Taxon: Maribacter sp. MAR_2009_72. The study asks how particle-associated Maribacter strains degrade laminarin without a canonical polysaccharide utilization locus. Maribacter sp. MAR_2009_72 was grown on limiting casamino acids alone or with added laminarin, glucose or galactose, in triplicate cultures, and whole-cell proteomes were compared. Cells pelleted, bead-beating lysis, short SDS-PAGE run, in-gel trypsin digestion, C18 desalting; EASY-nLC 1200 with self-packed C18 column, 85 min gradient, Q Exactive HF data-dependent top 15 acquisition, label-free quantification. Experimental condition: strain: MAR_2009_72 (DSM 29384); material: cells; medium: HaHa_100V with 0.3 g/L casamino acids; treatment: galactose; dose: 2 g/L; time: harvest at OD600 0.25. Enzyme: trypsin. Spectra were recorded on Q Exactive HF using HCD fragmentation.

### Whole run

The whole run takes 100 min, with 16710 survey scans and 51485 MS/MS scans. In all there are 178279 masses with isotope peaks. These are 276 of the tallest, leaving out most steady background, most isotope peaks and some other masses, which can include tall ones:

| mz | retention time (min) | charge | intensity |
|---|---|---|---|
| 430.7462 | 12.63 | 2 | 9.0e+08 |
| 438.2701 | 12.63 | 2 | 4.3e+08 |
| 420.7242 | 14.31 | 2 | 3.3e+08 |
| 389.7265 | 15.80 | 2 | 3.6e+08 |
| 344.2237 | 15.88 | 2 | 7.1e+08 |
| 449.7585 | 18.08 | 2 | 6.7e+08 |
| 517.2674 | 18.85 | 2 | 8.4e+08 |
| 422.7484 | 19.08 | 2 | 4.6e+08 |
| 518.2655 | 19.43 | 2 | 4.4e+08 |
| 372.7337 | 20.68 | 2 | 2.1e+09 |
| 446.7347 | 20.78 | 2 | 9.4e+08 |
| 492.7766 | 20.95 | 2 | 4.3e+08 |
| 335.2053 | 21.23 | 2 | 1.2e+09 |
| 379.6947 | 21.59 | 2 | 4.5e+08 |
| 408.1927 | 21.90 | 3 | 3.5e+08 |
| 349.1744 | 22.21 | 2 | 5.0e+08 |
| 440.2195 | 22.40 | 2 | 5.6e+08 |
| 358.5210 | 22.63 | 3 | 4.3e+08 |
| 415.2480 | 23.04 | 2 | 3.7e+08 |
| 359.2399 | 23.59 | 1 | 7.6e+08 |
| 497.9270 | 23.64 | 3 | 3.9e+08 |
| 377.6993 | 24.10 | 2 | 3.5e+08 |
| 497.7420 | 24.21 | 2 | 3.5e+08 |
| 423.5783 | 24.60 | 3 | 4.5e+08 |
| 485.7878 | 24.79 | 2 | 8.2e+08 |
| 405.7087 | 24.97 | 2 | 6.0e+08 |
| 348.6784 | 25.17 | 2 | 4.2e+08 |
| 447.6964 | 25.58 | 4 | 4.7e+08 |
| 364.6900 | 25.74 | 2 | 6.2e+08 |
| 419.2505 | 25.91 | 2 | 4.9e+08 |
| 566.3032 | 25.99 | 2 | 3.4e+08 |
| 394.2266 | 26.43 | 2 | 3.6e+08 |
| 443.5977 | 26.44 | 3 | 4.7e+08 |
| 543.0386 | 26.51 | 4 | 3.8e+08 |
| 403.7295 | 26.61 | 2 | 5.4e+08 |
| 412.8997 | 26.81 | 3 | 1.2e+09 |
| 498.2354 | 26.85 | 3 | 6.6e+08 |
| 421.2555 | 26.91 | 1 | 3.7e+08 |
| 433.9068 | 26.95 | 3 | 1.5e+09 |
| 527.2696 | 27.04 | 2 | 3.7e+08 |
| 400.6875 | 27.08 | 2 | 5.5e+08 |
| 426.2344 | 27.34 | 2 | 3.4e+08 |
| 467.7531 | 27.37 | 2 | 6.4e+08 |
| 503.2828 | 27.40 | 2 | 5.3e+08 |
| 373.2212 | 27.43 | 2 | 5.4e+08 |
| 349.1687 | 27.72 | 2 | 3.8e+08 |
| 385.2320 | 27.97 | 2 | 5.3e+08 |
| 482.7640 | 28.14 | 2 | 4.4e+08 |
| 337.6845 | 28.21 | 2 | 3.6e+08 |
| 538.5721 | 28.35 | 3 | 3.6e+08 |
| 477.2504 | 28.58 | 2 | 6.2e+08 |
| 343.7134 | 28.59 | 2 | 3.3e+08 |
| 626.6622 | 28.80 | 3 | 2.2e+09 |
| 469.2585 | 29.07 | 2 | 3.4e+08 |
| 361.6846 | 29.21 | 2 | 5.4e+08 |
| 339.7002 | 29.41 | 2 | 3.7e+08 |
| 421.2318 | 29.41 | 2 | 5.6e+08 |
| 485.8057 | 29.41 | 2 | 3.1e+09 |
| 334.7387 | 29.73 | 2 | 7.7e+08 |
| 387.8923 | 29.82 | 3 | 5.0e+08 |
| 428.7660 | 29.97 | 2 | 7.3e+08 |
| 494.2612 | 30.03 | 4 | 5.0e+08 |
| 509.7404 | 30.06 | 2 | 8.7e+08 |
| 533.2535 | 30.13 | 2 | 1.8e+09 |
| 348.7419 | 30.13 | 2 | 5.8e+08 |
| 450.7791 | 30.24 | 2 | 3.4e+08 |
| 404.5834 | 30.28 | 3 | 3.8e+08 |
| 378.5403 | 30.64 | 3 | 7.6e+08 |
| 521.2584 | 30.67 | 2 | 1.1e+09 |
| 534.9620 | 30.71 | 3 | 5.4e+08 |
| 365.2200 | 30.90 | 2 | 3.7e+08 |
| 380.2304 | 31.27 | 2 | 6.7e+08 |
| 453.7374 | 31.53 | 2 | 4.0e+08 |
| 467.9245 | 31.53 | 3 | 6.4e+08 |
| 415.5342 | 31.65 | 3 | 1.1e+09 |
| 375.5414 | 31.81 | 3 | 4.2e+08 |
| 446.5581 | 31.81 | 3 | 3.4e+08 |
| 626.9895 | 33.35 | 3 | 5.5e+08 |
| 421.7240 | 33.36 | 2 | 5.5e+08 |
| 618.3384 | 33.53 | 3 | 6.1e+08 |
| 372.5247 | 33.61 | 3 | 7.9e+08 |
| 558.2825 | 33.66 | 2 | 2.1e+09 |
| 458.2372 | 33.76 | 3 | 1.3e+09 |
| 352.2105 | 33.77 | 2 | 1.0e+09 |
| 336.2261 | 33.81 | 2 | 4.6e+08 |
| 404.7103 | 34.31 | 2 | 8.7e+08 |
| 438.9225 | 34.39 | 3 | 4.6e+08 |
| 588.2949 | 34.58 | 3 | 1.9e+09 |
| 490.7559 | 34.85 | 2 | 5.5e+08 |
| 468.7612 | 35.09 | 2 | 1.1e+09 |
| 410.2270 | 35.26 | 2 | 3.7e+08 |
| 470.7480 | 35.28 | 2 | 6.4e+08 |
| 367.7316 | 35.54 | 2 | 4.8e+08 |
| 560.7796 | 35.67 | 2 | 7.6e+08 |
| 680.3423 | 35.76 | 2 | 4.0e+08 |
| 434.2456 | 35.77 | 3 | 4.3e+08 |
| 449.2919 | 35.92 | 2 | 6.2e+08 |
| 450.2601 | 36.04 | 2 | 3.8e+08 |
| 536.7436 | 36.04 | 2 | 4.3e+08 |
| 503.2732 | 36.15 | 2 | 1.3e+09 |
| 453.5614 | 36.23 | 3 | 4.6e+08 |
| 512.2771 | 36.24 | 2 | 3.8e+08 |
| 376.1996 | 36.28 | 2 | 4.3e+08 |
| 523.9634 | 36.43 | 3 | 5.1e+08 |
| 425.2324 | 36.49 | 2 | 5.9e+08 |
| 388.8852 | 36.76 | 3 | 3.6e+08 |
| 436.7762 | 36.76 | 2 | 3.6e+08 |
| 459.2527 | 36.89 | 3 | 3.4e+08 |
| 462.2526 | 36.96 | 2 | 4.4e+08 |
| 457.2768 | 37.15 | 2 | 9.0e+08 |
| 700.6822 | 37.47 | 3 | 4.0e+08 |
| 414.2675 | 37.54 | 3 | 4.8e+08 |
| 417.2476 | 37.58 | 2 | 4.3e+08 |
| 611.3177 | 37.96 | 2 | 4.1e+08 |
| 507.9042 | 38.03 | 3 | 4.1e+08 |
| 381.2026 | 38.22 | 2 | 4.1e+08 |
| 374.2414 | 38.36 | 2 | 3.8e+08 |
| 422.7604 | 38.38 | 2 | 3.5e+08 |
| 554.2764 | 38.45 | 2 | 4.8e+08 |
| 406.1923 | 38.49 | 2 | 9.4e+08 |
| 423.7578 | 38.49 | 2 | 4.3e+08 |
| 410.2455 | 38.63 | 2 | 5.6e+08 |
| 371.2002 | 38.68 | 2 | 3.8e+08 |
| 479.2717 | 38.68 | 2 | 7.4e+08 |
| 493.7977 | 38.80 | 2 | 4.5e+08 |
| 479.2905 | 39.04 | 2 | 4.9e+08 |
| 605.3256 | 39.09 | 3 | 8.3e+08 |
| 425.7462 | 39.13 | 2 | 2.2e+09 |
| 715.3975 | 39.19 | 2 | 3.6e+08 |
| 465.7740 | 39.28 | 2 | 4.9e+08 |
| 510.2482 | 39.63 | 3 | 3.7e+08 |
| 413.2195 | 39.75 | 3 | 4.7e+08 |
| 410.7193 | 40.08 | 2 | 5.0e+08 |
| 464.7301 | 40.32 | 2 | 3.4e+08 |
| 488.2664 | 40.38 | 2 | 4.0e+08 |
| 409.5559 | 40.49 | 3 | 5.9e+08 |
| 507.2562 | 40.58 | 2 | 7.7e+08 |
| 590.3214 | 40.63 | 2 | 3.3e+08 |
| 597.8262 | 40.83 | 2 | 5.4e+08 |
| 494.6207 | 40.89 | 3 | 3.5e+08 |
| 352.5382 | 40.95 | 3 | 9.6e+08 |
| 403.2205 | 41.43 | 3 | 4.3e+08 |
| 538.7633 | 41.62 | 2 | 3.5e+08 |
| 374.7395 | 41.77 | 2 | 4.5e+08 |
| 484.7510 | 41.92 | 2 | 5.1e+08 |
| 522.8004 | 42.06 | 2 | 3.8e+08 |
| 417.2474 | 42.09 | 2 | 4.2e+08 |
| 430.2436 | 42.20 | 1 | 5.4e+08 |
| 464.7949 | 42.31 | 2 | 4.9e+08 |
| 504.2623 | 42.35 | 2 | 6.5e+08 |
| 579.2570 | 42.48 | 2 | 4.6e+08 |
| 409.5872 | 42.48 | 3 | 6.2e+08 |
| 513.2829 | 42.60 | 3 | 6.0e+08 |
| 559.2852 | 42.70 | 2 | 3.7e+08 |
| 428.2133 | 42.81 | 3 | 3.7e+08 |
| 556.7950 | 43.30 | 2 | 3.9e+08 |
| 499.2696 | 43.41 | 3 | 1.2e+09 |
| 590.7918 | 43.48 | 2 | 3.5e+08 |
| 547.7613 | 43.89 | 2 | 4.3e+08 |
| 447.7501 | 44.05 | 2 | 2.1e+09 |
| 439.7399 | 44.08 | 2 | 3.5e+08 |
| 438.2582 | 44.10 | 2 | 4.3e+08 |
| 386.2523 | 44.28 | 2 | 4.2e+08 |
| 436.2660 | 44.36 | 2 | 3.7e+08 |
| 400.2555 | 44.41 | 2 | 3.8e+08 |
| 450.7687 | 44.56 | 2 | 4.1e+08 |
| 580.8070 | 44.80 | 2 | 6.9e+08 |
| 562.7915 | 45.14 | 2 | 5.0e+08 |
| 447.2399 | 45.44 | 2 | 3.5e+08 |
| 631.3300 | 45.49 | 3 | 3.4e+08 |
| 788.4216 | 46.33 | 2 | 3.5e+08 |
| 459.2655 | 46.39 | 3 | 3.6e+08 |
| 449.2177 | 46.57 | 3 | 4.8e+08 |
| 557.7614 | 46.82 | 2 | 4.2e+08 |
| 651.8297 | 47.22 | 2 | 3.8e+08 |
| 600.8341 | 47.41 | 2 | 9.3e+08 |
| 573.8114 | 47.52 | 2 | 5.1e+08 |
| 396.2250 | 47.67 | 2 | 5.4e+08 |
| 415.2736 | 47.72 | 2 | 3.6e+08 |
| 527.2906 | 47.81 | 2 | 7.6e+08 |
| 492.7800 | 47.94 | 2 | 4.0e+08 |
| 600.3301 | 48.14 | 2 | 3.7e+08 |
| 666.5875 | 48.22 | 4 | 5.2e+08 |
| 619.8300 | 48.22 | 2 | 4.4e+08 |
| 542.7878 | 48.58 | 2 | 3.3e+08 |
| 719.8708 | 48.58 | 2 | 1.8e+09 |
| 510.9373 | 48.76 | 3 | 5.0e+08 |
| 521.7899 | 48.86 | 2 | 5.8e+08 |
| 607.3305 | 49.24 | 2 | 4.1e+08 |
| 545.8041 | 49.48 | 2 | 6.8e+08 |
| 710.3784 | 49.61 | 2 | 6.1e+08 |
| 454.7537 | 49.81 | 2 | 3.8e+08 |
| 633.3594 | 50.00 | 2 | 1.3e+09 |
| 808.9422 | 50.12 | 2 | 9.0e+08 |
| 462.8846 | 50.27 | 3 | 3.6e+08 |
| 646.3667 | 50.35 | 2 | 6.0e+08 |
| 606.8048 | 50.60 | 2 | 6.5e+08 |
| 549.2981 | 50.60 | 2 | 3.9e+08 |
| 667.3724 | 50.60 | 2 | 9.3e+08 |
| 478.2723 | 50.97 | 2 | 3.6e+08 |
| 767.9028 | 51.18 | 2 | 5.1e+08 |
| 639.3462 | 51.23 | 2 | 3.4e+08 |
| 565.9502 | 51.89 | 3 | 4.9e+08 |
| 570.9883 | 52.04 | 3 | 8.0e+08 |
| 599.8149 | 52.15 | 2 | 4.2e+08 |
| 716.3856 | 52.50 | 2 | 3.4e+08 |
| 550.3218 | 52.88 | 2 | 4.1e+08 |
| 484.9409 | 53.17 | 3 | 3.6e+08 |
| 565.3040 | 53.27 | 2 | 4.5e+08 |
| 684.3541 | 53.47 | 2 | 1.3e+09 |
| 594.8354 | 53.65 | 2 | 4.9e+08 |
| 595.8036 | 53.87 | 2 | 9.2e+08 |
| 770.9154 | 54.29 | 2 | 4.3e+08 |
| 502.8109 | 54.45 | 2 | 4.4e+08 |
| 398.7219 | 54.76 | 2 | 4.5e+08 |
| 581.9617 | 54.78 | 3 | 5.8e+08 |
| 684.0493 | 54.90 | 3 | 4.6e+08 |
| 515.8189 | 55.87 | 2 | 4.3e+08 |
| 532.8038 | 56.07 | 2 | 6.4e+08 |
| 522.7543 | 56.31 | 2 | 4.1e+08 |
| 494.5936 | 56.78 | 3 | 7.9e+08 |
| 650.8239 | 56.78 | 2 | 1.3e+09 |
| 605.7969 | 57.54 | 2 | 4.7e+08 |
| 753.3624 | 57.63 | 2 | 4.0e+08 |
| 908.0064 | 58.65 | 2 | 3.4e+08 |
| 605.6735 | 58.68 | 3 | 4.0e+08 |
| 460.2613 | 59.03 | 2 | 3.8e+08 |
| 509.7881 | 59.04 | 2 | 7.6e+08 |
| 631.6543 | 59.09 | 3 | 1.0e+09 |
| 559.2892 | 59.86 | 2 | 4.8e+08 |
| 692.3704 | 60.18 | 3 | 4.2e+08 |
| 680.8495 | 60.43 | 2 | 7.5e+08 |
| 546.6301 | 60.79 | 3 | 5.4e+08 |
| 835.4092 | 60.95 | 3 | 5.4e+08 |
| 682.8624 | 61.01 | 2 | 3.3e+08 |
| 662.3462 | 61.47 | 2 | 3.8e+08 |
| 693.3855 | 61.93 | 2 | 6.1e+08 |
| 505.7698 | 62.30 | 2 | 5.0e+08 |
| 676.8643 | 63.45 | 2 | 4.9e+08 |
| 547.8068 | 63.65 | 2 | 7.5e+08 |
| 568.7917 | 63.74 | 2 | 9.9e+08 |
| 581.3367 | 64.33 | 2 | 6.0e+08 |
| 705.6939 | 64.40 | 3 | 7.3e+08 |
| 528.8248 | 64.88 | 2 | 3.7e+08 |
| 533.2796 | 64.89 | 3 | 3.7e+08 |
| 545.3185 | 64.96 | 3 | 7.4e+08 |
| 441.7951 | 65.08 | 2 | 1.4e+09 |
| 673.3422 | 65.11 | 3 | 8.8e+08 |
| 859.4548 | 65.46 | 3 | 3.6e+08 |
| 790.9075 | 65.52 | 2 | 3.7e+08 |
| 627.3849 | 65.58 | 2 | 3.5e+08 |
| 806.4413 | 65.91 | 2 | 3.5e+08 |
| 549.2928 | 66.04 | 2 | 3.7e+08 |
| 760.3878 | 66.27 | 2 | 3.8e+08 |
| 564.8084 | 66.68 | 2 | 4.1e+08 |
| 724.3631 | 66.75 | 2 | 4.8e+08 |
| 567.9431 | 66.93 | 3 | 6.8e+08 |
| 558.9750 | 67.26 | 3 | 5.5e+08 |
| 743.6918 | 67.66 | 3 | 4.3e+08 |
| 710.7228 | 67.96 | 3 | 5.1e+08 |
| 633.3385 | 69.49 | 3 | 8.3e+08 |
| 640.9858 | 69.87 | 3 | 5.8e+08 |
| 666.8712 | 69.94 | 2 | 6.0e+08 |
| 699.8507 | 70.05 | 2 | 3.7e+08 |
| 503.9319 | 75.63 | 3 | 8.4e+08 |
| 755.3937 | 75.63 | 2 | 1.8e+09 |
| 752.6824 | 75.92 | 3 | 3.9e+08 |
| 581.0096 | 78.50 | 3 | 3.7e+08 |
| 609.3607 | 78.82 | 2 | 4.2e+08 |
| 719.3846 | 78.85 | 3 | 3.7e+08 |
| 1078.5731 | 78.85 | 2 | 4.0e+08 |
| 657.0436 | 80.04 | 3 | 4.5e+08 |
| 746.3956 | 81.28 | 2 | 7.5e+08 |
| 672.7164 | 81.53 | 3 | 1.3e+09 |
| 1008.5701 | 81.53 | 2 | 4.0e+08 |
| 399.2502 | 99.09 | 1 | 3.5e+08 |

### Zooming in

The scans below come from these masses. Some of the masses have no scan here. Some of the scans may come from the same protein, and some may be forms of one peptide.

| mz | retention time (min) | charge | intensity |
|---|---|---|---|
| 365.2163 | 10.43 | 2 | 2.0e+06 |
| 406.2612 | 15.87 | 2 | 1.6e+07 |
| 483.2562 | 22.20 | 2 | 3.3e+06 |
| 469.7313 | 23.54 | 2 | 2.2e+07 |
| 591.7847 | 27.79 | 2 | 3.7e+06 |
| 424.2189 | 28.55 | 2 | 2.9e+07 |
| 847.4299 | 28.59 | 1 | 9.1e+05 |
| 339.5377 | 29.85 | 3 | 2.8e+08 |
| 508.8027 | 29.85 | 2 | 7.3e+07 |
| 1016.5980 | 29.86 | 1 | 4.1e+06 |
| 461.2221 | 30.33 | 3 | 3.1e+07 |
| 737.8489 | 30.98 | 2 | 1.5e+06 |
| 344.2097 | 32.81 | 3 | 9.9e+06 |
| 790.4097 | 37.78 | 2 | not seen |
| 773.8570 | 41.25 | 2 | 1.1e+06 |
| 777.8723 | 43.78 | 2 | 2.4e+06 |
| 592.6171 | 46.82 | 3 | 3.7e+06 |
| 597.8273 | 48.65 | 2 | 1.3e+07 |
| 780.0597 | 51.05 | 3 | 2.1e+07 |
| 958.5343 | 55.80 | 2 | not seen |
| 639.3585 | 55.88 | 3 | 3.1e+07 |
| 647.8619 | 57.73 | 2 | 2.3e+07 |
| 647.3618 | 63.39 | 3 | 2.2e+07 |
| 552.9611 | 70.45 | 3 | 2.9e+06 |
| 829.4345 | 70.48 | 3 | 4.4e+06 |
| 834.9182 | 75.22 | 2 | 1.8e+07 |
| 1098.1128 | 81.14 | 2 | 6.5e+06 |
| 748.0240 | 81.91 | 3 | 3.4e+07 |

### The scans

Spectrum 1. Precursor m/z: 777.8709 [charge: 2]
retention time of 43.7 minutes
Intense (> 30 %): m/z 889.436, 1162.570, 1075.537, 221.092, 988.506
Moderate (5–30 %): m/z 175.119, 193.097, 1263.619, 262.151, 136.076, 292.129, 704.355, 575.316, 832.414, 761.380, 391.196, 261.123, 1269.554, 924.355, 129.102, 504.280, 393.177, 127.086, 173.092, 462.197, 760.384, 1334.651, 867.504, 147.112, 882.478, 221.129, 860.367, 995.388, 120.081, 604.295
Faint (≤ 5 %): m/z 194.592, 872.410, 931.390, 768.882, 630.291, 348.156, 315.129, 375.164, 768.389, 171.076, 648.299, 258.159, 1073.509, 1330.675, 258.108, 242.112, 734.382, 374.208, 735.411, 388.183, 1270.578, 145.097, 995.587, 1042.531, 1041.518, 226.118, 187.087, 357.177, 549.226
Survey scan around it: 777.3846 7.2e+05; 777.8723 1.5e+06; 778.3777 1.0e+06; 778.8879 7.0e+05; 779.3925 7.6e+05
Matches:
  GYATSSVGQEALESR (firm)
Ions assigned: 175.119 [y1], 262.151 [y2], 391.196 [y3], 504.280 [y4], 575.316 [y5], 704.355 [y6], 832.414 [y7], 889.436 [y8], 988.506 [y9], 1075.537 [y10], 1162.570 [y11], 1263.619 [y12], 1334.651 [y13], 221.092 [b2], 292.129 [b3], 393.177 [b4], 872.410 [y8-NH3], 375.164 [b4-H2O], 462.197 [b5-H2O], 549.226 [b6-H2O], 648.299 [b7-H2O], 193.097 [a2], 145.097 [int AT-CO], 173.092 [int AT], 258.108 [int QE], 315.129 [int GQE], 136.076 [imm. Y]

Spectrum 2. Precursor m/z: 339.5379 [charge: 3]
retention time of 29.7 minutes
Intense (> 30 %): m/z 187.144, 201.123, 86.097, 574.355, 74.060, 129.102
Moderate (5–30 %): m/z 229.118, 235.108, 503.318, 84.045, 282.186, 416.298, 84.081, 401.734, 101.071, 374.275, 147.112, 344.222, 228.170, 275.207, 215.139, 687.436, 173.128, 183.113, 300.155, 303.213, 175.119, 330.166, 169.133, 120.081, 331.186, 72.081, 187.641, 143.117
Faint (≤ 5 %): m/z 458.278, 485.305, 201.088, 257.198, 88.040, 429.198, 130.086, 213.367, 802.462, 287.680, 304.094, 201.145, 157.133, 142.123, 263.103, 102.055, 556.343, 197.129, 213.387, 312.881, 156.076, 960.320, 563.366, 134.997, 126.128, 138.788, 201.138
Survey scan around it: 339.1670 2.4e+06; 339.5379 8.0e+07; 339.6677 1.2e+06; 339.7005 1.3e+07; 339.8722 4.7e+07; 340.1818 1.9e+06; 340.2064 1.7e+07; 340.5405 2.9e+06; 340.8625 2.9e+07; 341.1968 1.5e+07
Matches:
  TLDLAEVKK (firm)
Ions assigned: 147.112 [y1], 74.060 [y1^2], 275.207 [y2], 374.275 [y3], 187.641 [y3^2], 503.318 [y4], 574.355 [y5], 287.680 [y5^2], 687.436 [y6], 344.222 [y6^2], 802.462 [y7], 401.734 [y7^2], 458.278 [y8^2], 215.139 [b2], 330.166 [b3], 129.102 [y1-H2O], 130.086 [y1-NH3], 257.198 [y2-H2O], 485.305 [y4-H2O], 556.343 [y5-H2O], 197.129 [b2-H2O], 187.144 [a2], 201.088 [int AE], 201.123 [int LD-CO], 228.170 [int VK], 229.118 [int LD], 300.155 [int DLA], 429.198 [int DLAE], 72.081 [imm. V], 84.045 [imm. E-H2O], 84.081 [imm. K-NH3], 86.097 [imm. L/I], 88.040 [imm. D], 102.055 [imm. E]

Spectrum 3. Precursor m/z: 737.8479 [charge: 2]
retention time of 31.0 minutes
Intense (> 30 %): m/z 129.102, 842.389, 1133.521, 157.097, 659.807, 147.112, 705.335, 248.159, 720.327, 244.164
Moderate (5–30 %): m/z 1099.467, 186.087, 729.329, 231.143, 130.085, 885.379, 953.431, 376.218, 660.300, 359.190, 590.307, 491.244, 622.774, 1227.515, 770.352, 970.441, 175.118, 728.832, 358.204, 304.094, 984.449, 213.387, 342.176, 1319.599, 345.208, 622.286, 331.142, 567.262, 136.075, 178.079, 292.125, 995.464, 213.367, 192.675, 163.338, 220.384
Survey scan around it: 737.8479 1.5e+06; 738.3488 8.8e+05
Matches: unassigned

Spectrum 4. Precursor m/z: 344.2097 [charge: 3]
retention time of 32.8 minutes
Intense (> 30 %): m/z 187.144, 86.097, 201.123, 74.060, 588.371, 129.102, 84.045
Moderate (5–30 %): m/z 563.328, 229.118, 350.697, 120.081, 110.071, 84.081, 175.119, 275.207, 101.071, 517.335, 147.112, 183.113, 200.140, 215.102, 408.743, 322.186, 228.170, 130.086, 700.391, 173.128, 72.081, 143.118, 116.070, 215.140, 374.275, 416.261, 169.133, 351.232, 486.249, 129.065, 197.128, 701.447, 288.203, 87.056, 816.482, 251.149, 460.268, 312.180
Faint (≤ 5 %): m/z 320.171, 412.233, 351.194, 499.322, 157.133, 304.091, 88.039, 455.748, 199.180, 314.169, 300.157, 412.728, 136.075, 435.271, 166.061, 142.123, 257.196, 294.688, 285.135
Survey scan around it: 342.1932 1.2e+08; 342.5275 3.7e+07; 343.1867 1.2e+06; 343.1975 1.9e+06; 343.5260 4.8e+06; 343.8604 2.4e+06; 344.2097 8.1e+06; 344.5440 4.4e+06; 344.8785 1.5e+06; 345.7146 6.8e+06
Against scan 2, this peptide measures about 14.02 Da heavier. Recurring here: scan 2's b2, y1, y1^2, y2 and y3. Shifted by that mass, divided by the ion's charge: that scan's y4 to 517.335, y5 to 588.371, y5^2 to 294.688, y6 to 701.447, y6^2 to 351.232.
Matches:
  TLDLAE(me)VKK (good)
Ions assigned: 147.112 [y1], 74.060 [y1^2], 275.207 [y2], 374.275 [y3], 517.335 [y4], 588.371 [y5], 294.688 [y5^2], 701.447 [y6], 351.232 [y6^2], 816.482 [y7], 408.743 [y7^2], 215.140 [b2], 129.102 [y1-H2O], 130.086 [y1-NH3], 257.196 [y2-H2O], 499.322 [y4-H2O], 197.128 [b2-H2O], 187.144 [a2], 201.123 [int LD-CO], 215.102 [int AE(me)], 228.170 [int VK], 229.118 [int LD], 300.157 [int DLA], 314.169 [int AE(me)V], 72.081 [imm. V], 84.081 [imm. K-NH3], 86.097 [imm. L/I], 88.039 [imm. D]

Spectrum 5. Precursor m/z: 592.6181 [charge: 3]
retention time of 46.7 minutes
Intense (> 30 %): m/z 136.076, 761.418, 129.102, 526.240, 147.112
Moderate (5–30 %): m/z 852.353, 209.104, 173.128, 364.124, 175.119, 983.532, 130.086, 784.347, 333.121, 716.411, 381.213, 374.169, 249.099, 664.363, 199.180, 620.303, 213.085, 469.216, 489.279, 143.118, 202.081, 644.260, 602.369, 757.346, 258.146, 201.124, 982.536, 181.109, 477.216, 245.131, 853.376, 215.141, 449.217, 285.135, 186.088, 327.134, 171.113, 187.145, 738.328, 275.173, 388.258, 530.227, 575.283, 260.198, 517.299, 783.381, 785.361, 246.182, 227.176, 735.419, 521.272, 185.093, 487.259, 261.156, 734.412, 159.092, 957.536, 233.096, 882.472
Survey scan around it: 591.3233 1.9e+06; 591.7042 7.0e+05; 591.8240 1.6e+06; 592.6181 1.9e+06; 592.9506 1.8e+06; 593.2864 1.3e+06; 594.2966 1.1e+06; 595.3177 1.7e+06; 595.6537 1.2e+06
Matches:
  HAPYGPDNYPFEIQK (firm)
Ions assigned: 147.112 [y1], 275.173 [y2], 388.258 [y3], 517.299 [y4], 664.363 [y5], 761.418 [y6], 381.213 [y6^2], 209.104 [b2], 469.216 [b4], 526.240 [b5], 738.328 [b7], 852.353 [b8], 129.102 [y1-H2O], 130.086 [y1-NH3], 258.146 [y2-NH3], 181.109 [a2], 185.093 [int PD-CO], 213.085 [int PD], 245.131 [int PF], 374.169 [int PFE], 530.227 [int PYGPD], 136.076 [imm. Y]

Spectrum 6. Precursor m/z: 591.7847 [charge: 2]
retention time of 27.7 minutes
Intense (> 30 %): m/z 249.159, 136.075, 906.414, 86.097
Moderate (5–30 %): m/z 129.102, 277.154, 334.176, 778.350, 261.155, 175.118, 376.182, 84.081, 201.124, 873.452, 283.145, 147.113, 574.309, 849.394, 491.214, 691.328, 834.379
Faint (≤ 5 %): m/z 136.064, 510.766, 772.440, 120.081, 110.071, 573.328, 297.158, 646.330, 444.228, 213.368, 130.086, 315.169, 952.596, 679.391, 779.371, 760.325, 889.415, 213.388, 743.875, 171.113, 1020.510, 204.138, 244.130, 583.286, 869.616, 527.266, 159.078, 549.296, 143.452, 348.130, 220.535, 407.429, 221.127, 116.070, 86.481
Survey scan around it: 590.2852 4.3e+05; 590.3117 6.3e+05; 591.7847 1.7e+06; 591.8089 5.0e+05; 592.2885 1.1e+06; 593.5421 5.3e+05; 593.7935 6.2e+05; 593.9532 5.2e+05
Matches:
  YIGASVTDDNK (firm)
Ions assigned: 147.113 [y1], 261.155 [y2], 376.182 [y3], 491.214 [y4], 691.328 [y6], 778.350 [y7], 849.394 [y8], 906.414 [y9], 277.154 [b2], 334.176 [b3], 129.102 [y1-H2O], 130.086 [y1-NH3], 244.130 [y2-NH3], 249.159 [a2], 159.078 [int AS], 171.113 [int IG], 201.124 [int VT], 84.081 [imm. K-NH3], 86.097 [imm. L/I], 136.075 [imm. Y]

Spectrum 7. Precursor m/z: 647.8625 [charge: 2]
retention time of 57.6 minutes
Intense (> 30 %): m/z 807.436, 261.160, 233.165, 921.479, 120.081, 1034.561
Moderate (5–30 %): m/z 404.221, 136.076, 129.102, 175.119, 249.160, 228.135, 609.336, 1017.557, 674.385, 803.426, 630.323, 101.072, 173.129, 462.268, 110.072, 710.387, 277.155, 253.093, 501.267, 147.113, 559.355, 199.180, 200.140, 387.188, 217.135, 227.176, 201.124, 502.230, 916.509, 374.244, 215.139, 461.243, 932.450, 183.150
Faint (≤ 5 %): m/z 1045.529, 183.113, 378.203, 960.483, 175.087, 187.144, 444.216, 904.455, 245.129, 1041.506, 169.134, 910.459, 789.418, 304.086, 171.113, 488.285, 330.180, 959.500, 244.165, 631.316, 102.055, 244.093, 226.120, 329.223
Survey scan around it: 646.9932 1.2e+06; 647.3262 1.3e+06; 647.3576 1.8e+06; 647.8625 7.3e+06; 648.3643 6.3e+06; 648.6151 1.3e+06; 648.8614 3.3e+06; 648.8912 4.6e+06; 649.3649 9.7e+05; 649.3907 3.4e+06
Matches:
  FLINPTFSTVR (firm)
Ions assigned: 175.119 [y1], 462.268 [y4], 609.336 [y5], 710.387 [y6], 807.436 [y7], 404.221 [y7^2], 921.479 [y8], 461.243 [y8^2], 1034.561 [y9], 261.160 [b2], 374.244 [b3], 488.285 [b4], 789.418 [y7-H2O], 904.455 [y8-NH3], 233.165 [a2], 173.129 [int TV-CO], 183.113 [int TV-H2O], 199.180 [int LI-CO], 200.140 [int IN-CO], 201.124 [int TV], 227.176 [int LI], 228.135 [int IN], 120.081 [imm. F]

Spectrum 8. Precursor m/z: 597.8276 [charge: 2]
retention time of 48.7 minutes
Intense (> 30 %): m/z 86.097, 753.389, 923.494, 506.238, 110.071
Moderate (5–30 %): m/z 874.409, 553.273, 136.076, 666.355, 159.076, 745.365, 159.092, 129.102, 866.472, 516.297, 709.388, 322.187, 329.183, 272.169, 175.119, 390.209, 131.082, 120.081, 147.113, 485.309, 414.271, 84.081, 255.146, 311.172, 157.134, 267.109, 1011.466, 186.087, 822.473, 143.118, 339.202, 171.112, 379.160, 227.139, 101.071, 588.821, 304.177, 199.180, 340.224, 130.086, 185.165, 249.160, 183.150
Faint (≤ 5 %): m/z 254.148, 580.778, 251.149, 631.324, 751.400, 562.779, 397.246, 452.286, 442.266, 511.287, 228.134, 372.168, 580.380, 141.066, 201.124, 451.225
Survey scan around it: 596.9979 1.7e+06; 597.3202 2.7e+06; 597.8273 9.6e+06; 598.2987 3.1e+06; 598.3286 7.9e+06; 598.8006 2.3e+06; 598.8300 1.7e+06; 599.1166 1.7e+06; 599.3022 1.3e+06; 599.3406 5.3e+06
Matches:
  TGLGLSLYSQR (firm)
Ions assigned: 175.119 [y1], 390.209 [y3], 553.273 [y4], 666.355 [y5], 753.389 [y6], 866.472 [y7], 923.494 [y8], 159.076 [b2], 329.183 [b4], 442.266 [b5], 141.066 [b2-H2O], 254.148 [b3-H2O], 311.172 [b4-H2O], 511.287 [b6-H2O], 131.082 [a2], 414.271 [a5], 588.821 [parent-H2O^2], 143.118 [int GL-CO], 171.112 [int GL], 201.124 [int LS], 228.134 [int GLG], 379.160 [int YSQ], 86.097 [imm. L/I], 101.071 [imm. Q], 136.076 [imm. Y]

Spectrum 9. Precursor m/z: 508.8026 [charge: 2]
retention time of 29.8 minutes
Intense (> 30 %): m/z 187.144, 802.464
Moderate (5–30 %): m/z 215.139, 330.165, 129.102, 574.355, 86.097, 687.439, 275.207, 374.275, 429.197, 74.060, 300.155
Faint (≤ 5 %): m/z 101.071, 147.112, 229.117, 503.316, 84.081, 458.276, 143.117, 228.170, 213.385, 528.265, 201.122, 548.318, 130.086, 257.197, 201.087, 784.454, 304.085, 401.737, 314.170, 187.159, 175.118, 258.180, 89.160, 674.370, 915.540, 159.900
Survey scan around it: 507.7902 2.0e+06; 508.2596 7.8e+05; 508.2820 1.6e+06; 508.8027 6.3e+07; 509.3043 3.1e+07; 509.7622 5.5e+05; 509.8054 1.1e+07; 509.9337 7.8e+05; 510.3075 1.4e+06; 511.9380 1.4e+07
The same neutral mass as scan 2, at another charge and at about the same time. Recurring here: that scan's y2, y3, y4, y5, y6, y7, y7^2 and y8^2.
Matches:
  TLDLAEVKK (firm)
Ions assigned: 147.112 [y1], 275.207 [y2], 374.275 [y3], 503.316 [y4], 574.355 [y5], 687.439 [y6], 802.464 [y7], 401.737 [y7^2], 915.540 [y8], 458.276 [y8^2], 215.139 [b2], 330.165 [b3], 129.102 [y1-H2O], 130.086 [y1-NH3], 257.197 [y2-H2O], 258.180 [y2-NH3], 784.454 [y7-H2O], 74.060 [a1], 187.144 [a2], 201.087 [int AE], 201.122 [int LD-CO], 228.170 [int VK], 229.117 [int LD], 300.155 [int DLA], 314.170 [int LAE], 429.197 [int DLAE], 84.081 [imm. K-NH3], 86.097 [imm. L/I]

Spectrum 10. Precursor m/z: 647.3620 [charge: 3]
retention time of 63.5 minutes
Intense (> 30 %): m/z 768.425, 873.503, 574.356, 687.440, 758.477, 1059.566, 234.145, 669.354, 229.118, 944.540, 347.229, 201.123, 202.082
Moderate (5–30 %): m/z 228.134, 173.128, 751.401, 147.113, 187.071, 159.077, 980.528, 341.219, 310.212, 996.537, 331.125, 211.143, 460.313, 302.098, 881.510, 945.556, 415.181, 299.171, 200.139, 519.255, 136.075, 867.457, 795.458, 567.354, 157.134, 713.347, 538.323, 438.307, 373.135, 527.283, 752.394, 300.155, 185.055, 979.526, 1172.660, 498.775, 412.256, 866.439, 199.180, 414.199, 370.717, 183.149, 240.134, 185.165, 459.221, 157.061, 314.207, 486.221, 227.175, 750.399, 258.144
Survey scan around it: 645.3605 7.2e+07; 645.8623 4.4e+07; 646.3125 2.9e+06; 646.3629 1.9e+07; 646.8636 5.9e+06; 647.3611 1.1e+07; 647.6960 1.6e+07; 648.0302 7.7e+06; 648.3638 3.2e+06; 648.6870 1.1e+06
Matches:
  SNEKPLVLDADAINILSK (firm)
Ions assigned: 147.113 [y1], 234.145 [y2], 347.229 [y3], 460.313 [y4], 574.356 [y5], 687.440 [y6], 758.477 [y7], 873.503 [y8], 944.540 [y9], 1059.566 [y10], 1172.660 [y11], 202.082 [b2], 331.125 [b3], 459.221 [b4], 669.354 [b6], 768.425 [b7], 881.510 [b8], 996.537 [b9], 498.775 [b9^2], 185.055 [b2-NH3], 751.401 [b7-NH3], 159.077 [int DA-CO], 173.128 [int LS-CO], 183.149 [int PL-CO], 187.071 [int DA], 199.180 [int IL-CO], 200.139 [int IN-CO], 201.123 [int LS], 211.143 [int PL], 227.175 [int IL], 228.134 [int IN], 229.118 [int LD], 240.134 [int EK-H2O], 258.144 [int EK], 299.171 [int AIN], 300.155 [int LDA], 302.098 [int DAD], 310.212 [int PLV], 314.207 [int ILS], 341.219 [int INI], 373.135 [int DADA], 412.256 [int AINI], 414.199 [int DAIN], 415.181 [int LDAD], 438.307 [int KPLV], 538.323 [int PLVLD]

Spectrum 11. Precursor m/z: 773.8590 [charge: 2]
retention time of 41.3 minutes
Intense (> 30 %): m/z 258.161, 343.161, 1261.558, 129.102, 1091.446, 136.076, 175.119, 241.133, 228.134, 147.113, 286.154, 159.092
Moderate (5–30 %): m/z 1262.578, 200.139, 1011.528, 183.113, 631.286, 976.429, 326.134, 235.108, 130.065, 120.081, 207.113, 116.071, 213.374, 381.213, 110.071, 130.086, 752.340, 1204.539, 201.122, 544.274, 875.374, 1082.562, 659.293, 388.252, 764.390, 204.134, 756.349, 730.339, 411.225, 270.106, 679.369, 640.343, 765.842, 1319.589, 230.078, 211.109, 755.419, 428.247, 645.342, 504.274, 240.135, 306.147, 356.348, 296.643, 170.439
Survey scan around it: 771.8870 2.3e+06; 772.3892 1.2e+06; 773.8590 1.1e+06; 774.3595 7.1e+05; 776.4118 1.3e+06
Matches:
  LNN(deam)IDTSEDYAYK (fair)
  LNNIDTSEDYAYK with an M+1 precursor (speculative)
Ions assigned (top candidate): 147.113 [y1], 381.213 [y3], 544.274 [y4], 659.293 [y5], 875.374 [y7], 976.429 [y8], 1091.446 [y9], 1204.539 [y10], 1319.589 [y11], 228.134 [b2], 343.161 [b3], 129.102 [y1-H2O], 130.086 [y1-NH3], 211.109 [b2-NH3], 326.134 [b3-NH3], 200.139 [a2], 136.076 [imm. Y]

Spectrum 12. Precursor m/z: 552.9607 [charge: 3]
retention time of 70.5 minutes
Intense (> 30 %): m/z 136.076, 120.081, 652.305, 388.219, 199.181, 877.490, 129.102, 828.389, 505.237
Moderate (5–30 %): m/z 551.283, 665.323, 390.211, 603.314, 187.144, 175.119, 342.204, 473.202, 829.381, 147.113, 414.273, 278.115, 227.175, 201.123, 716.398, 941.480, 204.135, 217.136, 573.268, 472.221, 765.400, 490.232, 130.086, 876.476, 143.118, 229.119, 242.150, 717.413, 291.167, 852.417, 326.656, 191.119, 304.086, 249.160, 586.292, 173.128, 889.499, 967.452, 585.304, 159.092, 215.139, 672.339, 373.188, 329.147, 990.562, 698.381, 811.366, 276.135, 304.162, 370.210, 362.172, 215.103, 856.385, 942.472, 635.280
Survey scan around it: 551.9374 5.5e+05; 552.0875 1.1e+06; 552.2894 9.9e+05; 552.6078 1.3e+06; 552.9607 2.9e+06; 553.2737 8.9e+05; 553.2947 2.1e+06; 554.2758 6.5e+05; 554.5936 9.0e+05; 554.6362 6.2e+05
Matches:
  QFVDILIYNYPSGK (firm)
Ions assigned: 147.113 [y1], 204.135 [y2], 291.167 [y3], 388.219 [y4], 551.283 [y5], 665.323 [y6], 828.389 [y7], 941.480 [y8], 276.135 [b2], 490.232 [b4], 603.314 [b5], 716.398 [b6], 129.102 [y1-H2O], 130.086 [y1-NH3], 370.210 [y4-H2O], 811.366 [y7-NH3], 472.221 [b4-H2O], 473.202 [b4-NH3], 585.304 [b5-H2O], 586.292 [b5-NH3], 698.381 [b6-H2O], 199.181 [int IL-CO], 201.123 [int DI-CO], 215.103 [int VD], 227.175 [int IL], 229.119 [int DI], 278.115 [int YN], 342.204 [int DIL], 362.172 [int FVD], 120.081 [imm. F], 136.076 [imm. Y]

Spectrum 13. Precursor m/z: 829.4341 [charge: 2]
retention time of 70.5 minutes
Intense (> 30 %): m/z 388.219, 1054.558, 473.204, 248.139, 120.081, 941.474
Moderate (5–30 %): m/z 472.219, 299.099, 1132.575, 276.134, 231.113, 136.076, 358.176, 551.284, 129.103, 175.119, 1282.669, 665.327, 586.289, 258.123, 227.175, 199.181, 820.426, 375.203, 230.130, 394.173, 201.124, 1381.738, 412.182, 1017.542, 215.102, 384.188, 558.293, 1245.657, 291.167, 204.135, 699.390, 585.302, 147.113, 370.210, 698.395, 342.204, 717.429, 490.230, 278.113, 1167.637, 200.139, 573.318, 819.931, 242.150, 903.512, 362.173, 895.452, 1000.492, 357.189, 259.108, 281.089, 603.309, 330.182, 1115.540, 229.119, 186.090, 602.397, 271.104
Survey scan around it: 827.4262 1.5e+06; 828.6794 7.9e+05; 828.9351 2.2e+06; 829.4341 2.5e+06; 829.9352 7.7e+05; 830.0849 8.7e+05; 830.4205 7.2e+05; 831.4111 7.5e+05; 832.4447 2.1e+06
Matches:
  QFVDILIYNYPSGK with an M+1 precursor (firm)
Ions assigned: 147.113 [y1], 204.135 [y2], 291.167 [y3], 388.219 [y4], 551.284 [y5], 665.327 [y6], 941.474 [y8], 1054.558 [y9], 1167.637 [y10], 1282.669 [y11], 1381.738 [y12], 276.134 [b2], 375.203 [b3], 490.230 [b4], 603.309 [b5], 129.103 [y1-H2O], 370.210 [y4-H2O], 258.123 [b2-H2O], 259.108 [b2-NH3], 357.189 [b3-H2O], 358.176 [b3-NH3], 472.219 [b4-H2O], 473.204 [b4-NH3], 585.302 [b5-H2O], 586.289 [b5-NH3], 248.139 [a2], 819.931 [parent-H2O^2], 820.426 [parent-NH3^2], 199.181 [int IL-CO], 201.124 [int DI-CO], 215.102 [int VD], 227.175 [int IL], 229.119 [int DI], 278.113 [int YN], 342.204 [int DIL], 362.173 [int FVD], 120.081 [imm. F], 136.076 [imm. Y]

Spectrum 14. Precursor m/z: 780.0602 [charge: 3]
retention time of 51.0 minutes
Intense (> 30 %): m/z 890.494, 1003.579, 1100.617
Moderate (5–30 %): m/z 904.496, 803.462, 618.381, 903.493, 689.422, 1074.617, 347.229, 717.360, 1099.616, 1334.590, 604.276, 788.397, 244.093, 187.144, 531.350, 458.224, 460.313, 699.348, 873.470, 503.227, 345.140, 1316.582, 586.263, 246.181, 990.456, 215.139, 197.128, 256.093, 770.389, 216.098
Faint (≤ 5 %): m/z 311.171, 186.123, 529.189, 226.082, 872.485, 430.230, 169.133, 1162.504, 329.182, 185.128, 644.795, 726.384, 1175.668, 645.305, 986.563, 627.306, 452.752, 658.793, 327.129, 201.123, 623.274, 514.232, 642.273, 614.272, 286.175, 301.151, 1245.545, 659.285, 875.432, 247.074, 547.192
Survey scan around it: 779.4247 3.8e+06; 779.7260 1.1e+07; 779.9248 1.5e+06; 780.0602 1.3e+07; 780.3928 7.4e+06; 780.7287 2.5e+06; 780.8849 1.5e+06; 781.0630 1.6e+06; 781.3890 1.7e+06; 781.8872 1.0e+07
Matches:
  GKDM(ox)SAIASDNGVSVSNASALTVK (good)
Ions assigned: 246.181 [y2], 347.229 [y3], 460.313 [y4], 531.350 [y5], 618.381 [y6], 689.422 [y7], 803.462 [y8], 890.494 [y9], 1175.668 [y12], 186.123 [b2], 301.151 [b3], 872.485 [y9-H2O], 873.470 [y9-NH3], 1245.545 [b13-NH3], 623.274 [b13-NH3^2], 286.175 [int VSV]

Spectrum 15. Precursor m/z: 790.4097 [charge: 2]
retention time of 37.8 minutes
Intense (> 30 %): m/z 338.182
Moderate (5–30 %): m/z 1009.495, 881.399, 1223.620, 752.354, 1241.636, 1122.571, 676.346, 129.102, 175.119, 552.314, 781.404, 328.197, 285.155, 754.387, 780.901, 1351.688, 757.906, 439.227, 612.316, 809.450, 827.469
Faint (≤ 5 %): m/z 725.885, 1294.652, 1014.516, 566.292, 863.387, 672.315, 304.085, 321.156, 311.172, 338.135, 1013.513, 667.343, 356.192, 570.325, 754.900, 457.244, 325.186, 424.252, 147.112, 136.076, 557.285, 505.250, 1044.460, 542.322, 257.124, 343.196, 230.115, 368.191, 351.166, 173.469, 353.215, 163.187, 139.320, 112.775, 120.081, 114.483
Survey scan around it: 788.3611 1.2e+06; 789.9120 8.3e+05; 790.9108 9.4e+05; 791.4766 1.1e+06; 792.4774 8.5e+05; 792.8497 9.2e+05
Matches:
  AGVGATLKEGELDYR with an M+1 precursor (firm)
Ions assigned: 175.119 [y1], 338.182 [y2], 566.292 [y4], 752.354 [y6], 881.399 [y7], 1009.495 [y8], 505.250 [y8^2], 1122.571 [y9], 1223.620 [y10], 612.316 [y10^2], 1294.652 [y11], 1351.688 [y12], 676.346 [y12^2], 725.885 [y13^2], 754.387 [y14^2], 285.155 [b4], 356.192 [b5], 457.244 [b6], 570.325 [b7], 827.469 [b9], 1013.513 [b11], 1241.636 [b13], 321.156 [y2-NH3], 863.387 [y7-H2O], 667.343 [y12-H2O^2], 439.227 [b6-H2O], 552.314 [b7-H2O], 809.450 [b9-H2O], 328.197 [a5], 780.901 [parent-H2O^2], 781.404 [parent-NH3^2], 230.115 [int GAT], 343.196 [int GATL], 136.076 [imm. Y], 1014.516 [b11 M+1]

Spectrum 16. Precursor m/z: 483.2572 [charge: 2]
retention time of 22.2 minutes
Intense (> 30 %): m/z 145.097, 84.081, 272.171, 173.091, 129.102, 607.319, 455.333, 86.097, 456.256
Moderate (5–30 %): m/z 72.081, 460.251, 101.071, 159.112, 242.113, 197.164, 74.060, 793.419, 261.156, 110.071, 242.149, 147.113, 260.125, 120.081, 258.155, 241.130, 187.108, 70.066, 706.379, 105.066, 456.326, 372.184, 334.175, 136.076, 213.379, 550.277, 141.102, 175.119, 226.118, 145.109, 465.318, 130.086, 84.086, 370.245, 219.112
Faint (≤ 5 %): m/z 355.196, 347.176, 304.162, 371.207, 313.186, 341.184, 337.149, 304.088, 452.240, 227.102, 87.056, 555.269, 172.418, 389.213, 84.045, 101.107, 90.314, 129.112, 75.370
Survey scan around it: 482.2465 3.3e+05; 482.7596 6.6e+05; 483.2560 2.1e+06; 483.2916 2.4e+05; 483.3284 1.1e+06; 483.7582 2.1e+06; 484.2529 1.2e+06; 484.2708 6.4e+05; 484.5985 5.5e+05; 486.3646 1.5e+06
Matches:
  TASVFAQNK (firm)
Ions assigned: 147.113 [y1], 261.156 [y2], 389.213 [y3], 460.251 [y4], 607.319 [y5], 304.162 [y5^2], 793.419 [y7], 173.091 [b2], 260.125 [b3], 129.102 [y1-H2O], 130.086 [y1-NH3], 372.184 [y3-NH3], 242.113 [b3-H2O], 341.184 [b4-H2O], 74.060 [a1], 145.097 [a2], 334.175 [int SVF], 72.081 [imm. V], 84.045 [imm. Q-NH3], 84.081 [imm. K-NH3], 87.056 [imm. N], 101.071 [imm. Q], 101.107 [imm. K], 120.081 [imm. F]

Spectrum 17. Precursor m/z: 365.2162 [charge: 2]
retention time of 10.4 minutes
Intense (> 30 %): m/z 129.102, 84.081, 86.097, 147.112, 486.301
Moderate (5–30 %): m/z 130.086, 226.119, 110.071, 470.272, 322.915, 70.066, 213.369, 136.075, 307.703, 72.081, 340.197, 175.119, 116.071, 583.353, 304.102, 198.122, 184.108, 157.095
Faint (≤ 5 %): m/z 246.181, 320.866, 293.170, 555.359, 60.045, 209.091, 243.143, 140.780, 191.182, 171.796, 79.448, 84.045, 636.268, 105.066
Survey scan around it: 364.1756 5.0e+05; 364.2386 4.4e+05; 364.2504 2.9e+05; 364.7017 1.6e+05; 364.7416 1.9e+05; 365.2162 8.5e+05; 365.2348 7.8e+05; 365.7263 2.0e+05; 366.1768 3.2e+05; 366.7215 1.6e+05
Matches: none found

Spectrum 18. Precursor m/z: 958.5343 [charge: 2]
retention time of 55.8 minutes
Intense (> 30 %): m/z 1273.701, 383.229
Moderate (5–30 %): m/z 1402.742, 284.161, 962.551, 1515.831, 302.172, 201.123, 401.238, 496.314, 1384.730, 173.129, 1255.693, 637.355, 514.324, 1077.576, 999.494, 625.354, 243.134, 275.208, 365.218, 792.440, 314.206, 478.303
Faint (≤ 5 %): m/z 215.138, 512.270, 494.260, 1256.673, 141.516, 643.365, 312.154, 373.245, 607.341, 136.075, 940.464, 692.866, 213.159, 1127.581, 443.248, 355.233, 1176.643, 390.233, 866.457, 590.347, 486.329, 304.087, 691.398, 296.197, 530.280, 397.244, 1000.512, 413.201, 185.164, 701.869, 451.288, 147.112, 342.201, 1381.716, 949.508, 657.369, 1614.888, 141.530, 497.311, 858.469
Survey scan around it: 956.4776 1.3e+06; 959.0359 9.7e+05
Matches:
  SLTVLEPVDGLTTTVDKK (firm)
Ions assigned: 147.112 [y1], 275.208 [y2], 390.233 [y3], 590.347 [y5], 691.398 [y6], 792.440 [y7], 962.551 [y9], 1077.576 [y10], 1176.643 [y11], 1273.701 [y12], 637.355 [y12^2], 1402.742 [y13], 701.869 [y13^2], 1515.831 [y14], 1614.888 [y15], 858.469 [y16^2], 201.123 [b2], 302.172 [b3], 401.238 [b4], 514.324 [b5], 643.365 [b6], 530.280 [y10-H2O^2], 1255.693 [y12-H2O], 1256.673 [y12-NH3], 1384.730 [y13-H2O], 692.866 [y13-H2O^2], 284.161 [b3-H2O], 383.229 [b4-H2O], 496.314 [b5-H2O], 625.354 [b6-H2O], 173.129 [a2], 373.245 [a4], 486.329 [a5], 185.164 [int VL-CO], 213.159 [int VL], 215.138 [int LT], 243.134 [int LE], 296.197 [int LTV-H2O], 312.154 [int PVD], 314.206 [int LTV], 342.201 [int VLE], 443.248 [int TVLE]

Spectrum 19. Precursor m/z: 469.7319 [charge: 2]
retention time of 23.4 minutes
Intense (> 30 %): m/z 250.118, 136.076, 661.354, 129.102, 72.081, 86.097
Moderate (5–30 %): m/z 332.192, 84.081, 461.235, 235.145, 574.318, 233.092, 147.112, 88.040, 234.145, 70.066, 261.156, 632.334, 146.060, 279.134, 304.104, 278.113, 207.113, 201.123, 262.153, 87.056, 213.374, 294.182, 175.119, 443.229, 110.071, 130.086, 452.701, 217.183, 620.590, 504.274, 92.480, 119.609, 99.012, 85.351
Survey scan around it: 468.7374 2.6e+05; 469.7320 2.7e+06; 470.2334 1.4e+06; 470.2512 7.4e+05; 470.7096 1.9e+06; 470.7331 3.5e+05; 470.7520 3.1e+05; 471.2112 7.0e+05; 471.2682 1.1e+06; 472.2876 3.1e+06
Matches:
  NYSIEAGGK (firm)
Ions assigned: 147.112 [y1], 261.156 [y3], 332.192 [y4], 461.235 [y5], 574.318 [y6], 661.354 [y7], 278.113 [b2], 129.102 [y1-H2O], 130.086 [y1-NH3], 87.056 [a1], 250.118 [a2], 201.123 [int SI], 84.081 [imm. K-NH3], 86.097 [imm. L/I], 136.076 [imm. Y]

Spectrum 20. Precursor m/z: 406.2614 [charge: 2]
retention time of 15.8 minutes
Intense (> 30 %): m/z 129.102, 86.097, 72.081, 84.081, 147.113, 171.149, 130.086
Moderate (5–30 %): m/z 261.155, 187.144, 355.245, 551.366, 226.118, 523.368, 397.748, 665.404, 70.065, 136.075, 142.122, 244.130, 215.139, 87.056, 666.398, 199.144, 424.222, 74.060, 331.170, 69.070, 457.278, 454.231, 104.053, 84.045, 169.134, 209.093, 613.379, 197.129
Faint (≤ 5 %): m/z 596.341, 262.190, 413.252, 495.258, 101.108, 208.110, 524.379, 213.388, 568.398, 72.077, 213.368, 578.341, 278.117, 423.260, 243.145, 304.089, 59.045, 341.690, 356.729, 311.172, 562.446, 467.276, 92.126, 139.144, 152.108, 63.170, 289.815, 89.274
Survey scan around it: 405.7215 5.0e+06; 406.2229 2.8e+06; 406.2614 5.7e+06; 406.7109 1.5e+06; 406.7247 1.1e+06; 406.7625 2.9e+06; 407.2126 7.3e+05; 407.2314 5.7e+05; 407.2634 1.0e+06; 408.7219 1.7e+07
Matches:
  VVRPVNK (good)
Ions assigned: 147.113 [y1], 261.155 [y2], 457.278 [y4], 613.379 [y5], 356.729 [y6^2], 199.144 [b2], 355.245 [b3], 551.366 [b5], 665.404 [b6], 129.102 [y1-H2O], 130.086 [y1-NH3], 243.145 [y2-H2O], 244.130 [y2-NH3], 171.149 [a2], 523.368 [a5], 397.748 [parent-NH3^2], 311.172 [int PVN], 467.276 [int RPVN], 70.065 [imm. P], 72.081 [imm. V], 84.081 [imm. K-NH3], 87.056 [imm. N], 101.108 [imm. K]

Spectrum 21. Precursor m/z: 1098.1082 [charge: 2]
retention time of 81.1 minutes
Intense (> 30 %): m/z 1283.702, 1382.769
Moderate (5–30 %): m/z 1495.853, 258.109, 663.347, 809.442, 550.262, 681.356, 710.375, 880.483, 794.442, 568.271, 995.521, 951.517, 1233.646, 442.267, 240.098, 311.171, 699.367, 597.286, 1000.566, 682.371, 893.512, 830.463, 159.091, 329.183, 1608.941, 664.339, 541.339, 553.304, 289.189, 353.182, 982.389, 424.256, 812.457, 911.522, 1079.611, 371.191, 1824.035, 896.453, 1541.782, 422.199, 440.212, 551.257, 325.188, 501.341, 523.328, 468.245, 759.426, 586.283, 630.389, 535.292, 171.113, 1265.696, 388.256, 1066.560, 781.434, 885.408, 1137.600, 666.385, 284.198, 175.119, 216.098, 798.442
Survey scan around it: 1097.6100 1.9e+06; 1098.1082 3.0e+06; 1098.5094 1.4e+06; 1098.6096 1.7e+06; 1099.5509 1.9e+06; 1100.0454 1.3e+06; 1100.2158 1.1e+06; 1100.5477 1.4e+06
Matches:
  EQIGGTLLVWPGIAEELVAAK with an M+1 precursor (firm)
Ions assigned: 289.189 [y3], 388.256 [y4], 501.341 [y5], 630.389 [y6], 759.426 [y7], 830.463 [y8], 1000.566 [y10], 1283.702 [y12], 1382.769 [y13], 1495.853 [y14], 1608.941 [y15], 1824.035 [y18], 258.109 [b2], 371.191 [b3], 586.283 [b6], 699.367 [b7], 812.457 [b8], 911.522 [b9], 1079.611 [y11-H2O], 1265.696 [y12-H2O], 240.098 [b2-H2O], 353.182 [b3-H2O], 568.271 [b6-H2O], 681.356 [b7-H2O], 794.442 [b8-H2O], 893.512 [b9-H2O], 171.113 [int IG], 216.098 [int GGT], 284.198 [int LVA], 329.183 [int IGGT], 468.245 [int PGIAE], 597.286 [int PGIAEE], 159.091 [imm. W]

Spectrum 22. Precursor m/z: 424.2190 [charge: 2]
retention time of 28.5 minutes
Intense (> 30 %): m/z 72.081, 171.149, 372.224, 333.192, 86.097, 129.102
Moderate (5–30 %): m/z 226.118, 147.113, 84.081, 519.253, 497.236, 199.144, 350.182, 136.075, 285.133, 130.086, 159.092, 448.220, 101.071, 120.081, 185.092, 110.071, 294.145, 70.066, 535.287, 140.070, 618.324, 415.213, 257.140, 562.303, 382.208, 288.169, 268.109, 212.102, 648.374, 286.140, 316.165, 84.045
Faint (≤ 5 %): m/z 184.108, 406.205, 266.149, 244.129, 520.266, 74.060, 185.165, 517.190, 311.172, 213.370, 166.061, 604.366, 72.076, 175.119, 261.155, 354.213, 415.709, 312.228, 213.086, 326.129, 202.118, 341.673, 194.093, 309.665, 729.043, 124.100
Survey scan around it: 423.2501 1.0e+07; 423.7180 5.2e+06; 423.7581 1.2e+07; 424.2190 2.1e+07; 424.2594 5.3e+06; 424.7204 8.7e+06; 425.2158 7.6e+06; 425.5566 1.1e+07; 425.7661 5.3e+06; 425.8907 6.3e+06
Matches:
  QTVADWK (good)
Ions assigned: 147.113 [y1], 333.192 [y2], 448.220 [y3], 519.253 [y4], 618.324 [y5], 309.665 [y5^2], 129.102 [y1-H2O], 130.086 [y1-NH3], 316.165 [y2-NH3], 212.102 [b2-H2O], 213.086 [b2-NH3], 311.172 [b3-H2O], 382.208 [b4-H2O], 497.236 [b5-H2O], 101.071 [a1], 202.118 [a2], 415.213 [parent-H2O^2], 415.709 [parent-NH3^2], 286.140 [int VAD], 72.081 [imm. V], 74.060 [imm. T], 84.045 [imm. Q-NH3], 84.081 [imm. K-NH3], 159.092 [imm. W]

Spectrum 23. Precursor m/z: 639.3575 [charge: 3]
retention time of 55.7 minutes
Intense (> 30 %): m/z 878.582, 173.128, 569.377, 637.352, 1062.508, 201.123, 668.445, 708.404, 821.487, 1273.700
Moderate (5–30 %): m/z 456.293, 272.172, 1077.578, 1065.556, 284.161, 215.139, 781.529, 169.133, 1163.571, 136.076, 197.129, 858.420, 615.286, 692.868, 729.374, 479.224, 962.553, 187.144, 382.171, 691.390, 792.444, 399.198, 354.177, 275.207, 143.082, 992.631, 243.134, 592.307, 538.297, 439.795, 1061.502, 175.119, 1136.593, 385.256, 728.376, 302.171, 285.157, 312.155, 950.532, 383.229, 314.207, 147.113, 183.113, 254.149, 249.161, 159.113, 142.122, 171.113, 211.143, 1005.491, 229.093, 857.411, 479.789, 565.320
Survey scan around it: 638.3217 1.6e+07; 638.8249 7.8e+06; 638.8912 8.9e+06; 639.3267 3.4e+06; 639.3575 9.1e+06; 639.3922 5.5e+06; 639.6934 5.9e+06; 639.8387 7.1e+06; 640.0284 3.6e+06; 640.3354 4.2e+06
Same neutral mass as scan 18, at another charge and at about the same time. Shared peaks include that scan's b3, y1, y2, y7, y9, y10, y12 and y12^2.
Matches:
  SLTVLEPVDGLTTTVDKK (firm)
Ions assigned: 147.113 [y1], 275.207 [y2], 792.444 [y7], 962.553 [y9], 1077.578 [y10], 1273.700 [y12], 637.352 [y12^2], 201.123 [b2], 302.171 [b3], 692.868 [y13-H2O^2], 183.113 [b2-H2O], 284.161 [b3-H2O], 383.229 [b4-H2O], 173.128 [a2], 312.155 [int PVD], 314.207 [int LTV]
Apparently also in the isolation window: ITGFELGYGYR (2+), giving 175.119 [y1], 215.139 [b2], 615.286 [y5], 728.376 [y6], 857.411 [y7], 1061.502 [y9]

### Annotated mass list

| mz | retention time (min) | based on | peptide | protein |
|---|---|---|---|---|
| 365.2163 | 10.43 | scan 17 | not assigned | - |
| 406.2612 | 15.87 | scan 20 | VVRPVNK | Periplasmic chaperone PpiD (A0A1H4K0V2) |
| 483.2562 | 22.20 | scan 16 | TASVFAQNK | - |
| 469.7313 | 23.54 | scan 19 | NYSIEAGGK | - |
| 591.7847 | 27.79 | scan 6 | YIGASVTDDNK | - |
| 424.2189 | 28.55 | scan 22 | QTVADWK | Periplasmic chaperone PpiD (A0A1H4K0V2) |
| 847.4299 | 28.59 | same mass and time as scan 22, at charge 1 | QTVADWK | Periplasmic chaperone PpiD (A0A1H4K0V2) |
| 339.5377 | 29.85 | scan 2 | TLDLAEVKK | - |
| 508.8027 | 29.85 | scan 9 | TLDLAEVKK | - |
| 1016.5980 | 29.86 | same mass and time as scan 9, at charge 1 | TLDLAEVKK | - |
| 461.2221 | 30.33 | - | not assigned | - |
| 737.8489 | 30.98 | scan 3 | not assigned | - |
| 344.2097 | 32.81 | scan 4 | TLDLAE(me)VKK | - |
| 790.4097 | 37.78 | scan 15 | AGVGATLKEGELDYR with an M+1 precursor | Periplasmic chaperone PpiD (A0A1H4K0V2) |
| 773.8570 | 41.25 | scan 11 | LNN(deam)IDTSEDYAYK (uncertain) | - |
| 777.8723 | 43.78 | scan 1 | GYATSSVGQEALESR | - |
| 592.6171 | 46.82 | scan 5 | HAPYGPDNYPFEIQK | - |
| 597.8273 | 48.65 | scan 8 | TGLGLSLYSQR | Type IX secretion system membrane protein, PorP/SprF family (A0ABY0UX84) |
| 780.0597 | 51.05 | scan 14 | GKDM(ox)SAIASDNGVSVSNASALTVK | Periplasmic chaperone PpiD (A0A1H4K0V2) |
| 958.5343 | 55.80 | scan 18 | SLTVLEPVDGLTTTVDKK | - |
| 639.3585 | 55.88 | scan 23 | SLTVLEPVDGLTTTVDKK | - |
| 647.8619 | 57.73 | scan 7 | FLINPTFSTVR | Type IX secretion system membrane protein, PorP/SprF family (A0ABY0UX84) |
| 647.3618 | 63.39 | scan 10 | SNEKPLVLDADAINILSK | - |
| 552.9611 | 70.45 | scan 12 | QFVDILIYNYPSGK | - |
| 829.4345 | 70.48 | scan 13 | QFVDILIYNYPSGK with an M+1 precursor | - |
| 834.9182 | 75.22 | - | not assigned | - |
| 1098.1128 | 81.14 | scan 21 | EQIGGTLLVWPGIAEELVAAK with an M+1 precursor | - |
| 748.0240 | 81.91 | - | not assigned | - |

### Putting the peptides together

- Scans 7 and 8: 2 peptides of Type IX secretion system membrane protein, PorP/SprF family (SAMN05192545_3406, A0ABY0UX84, Maribacter dokdonensis). These scans cover residues 43-53 and 89-99 of its 725 residues.
- Scans 14, 15, 20 and 22: 4 peptides of Periplasmic chaperone PpiD (SAMN05192540_0660, A0A1H4K0V2, Maribacter dokdonensis). These scans cover residues 137-143, 175-189, 505-511 and 593-616 of its 705 residues.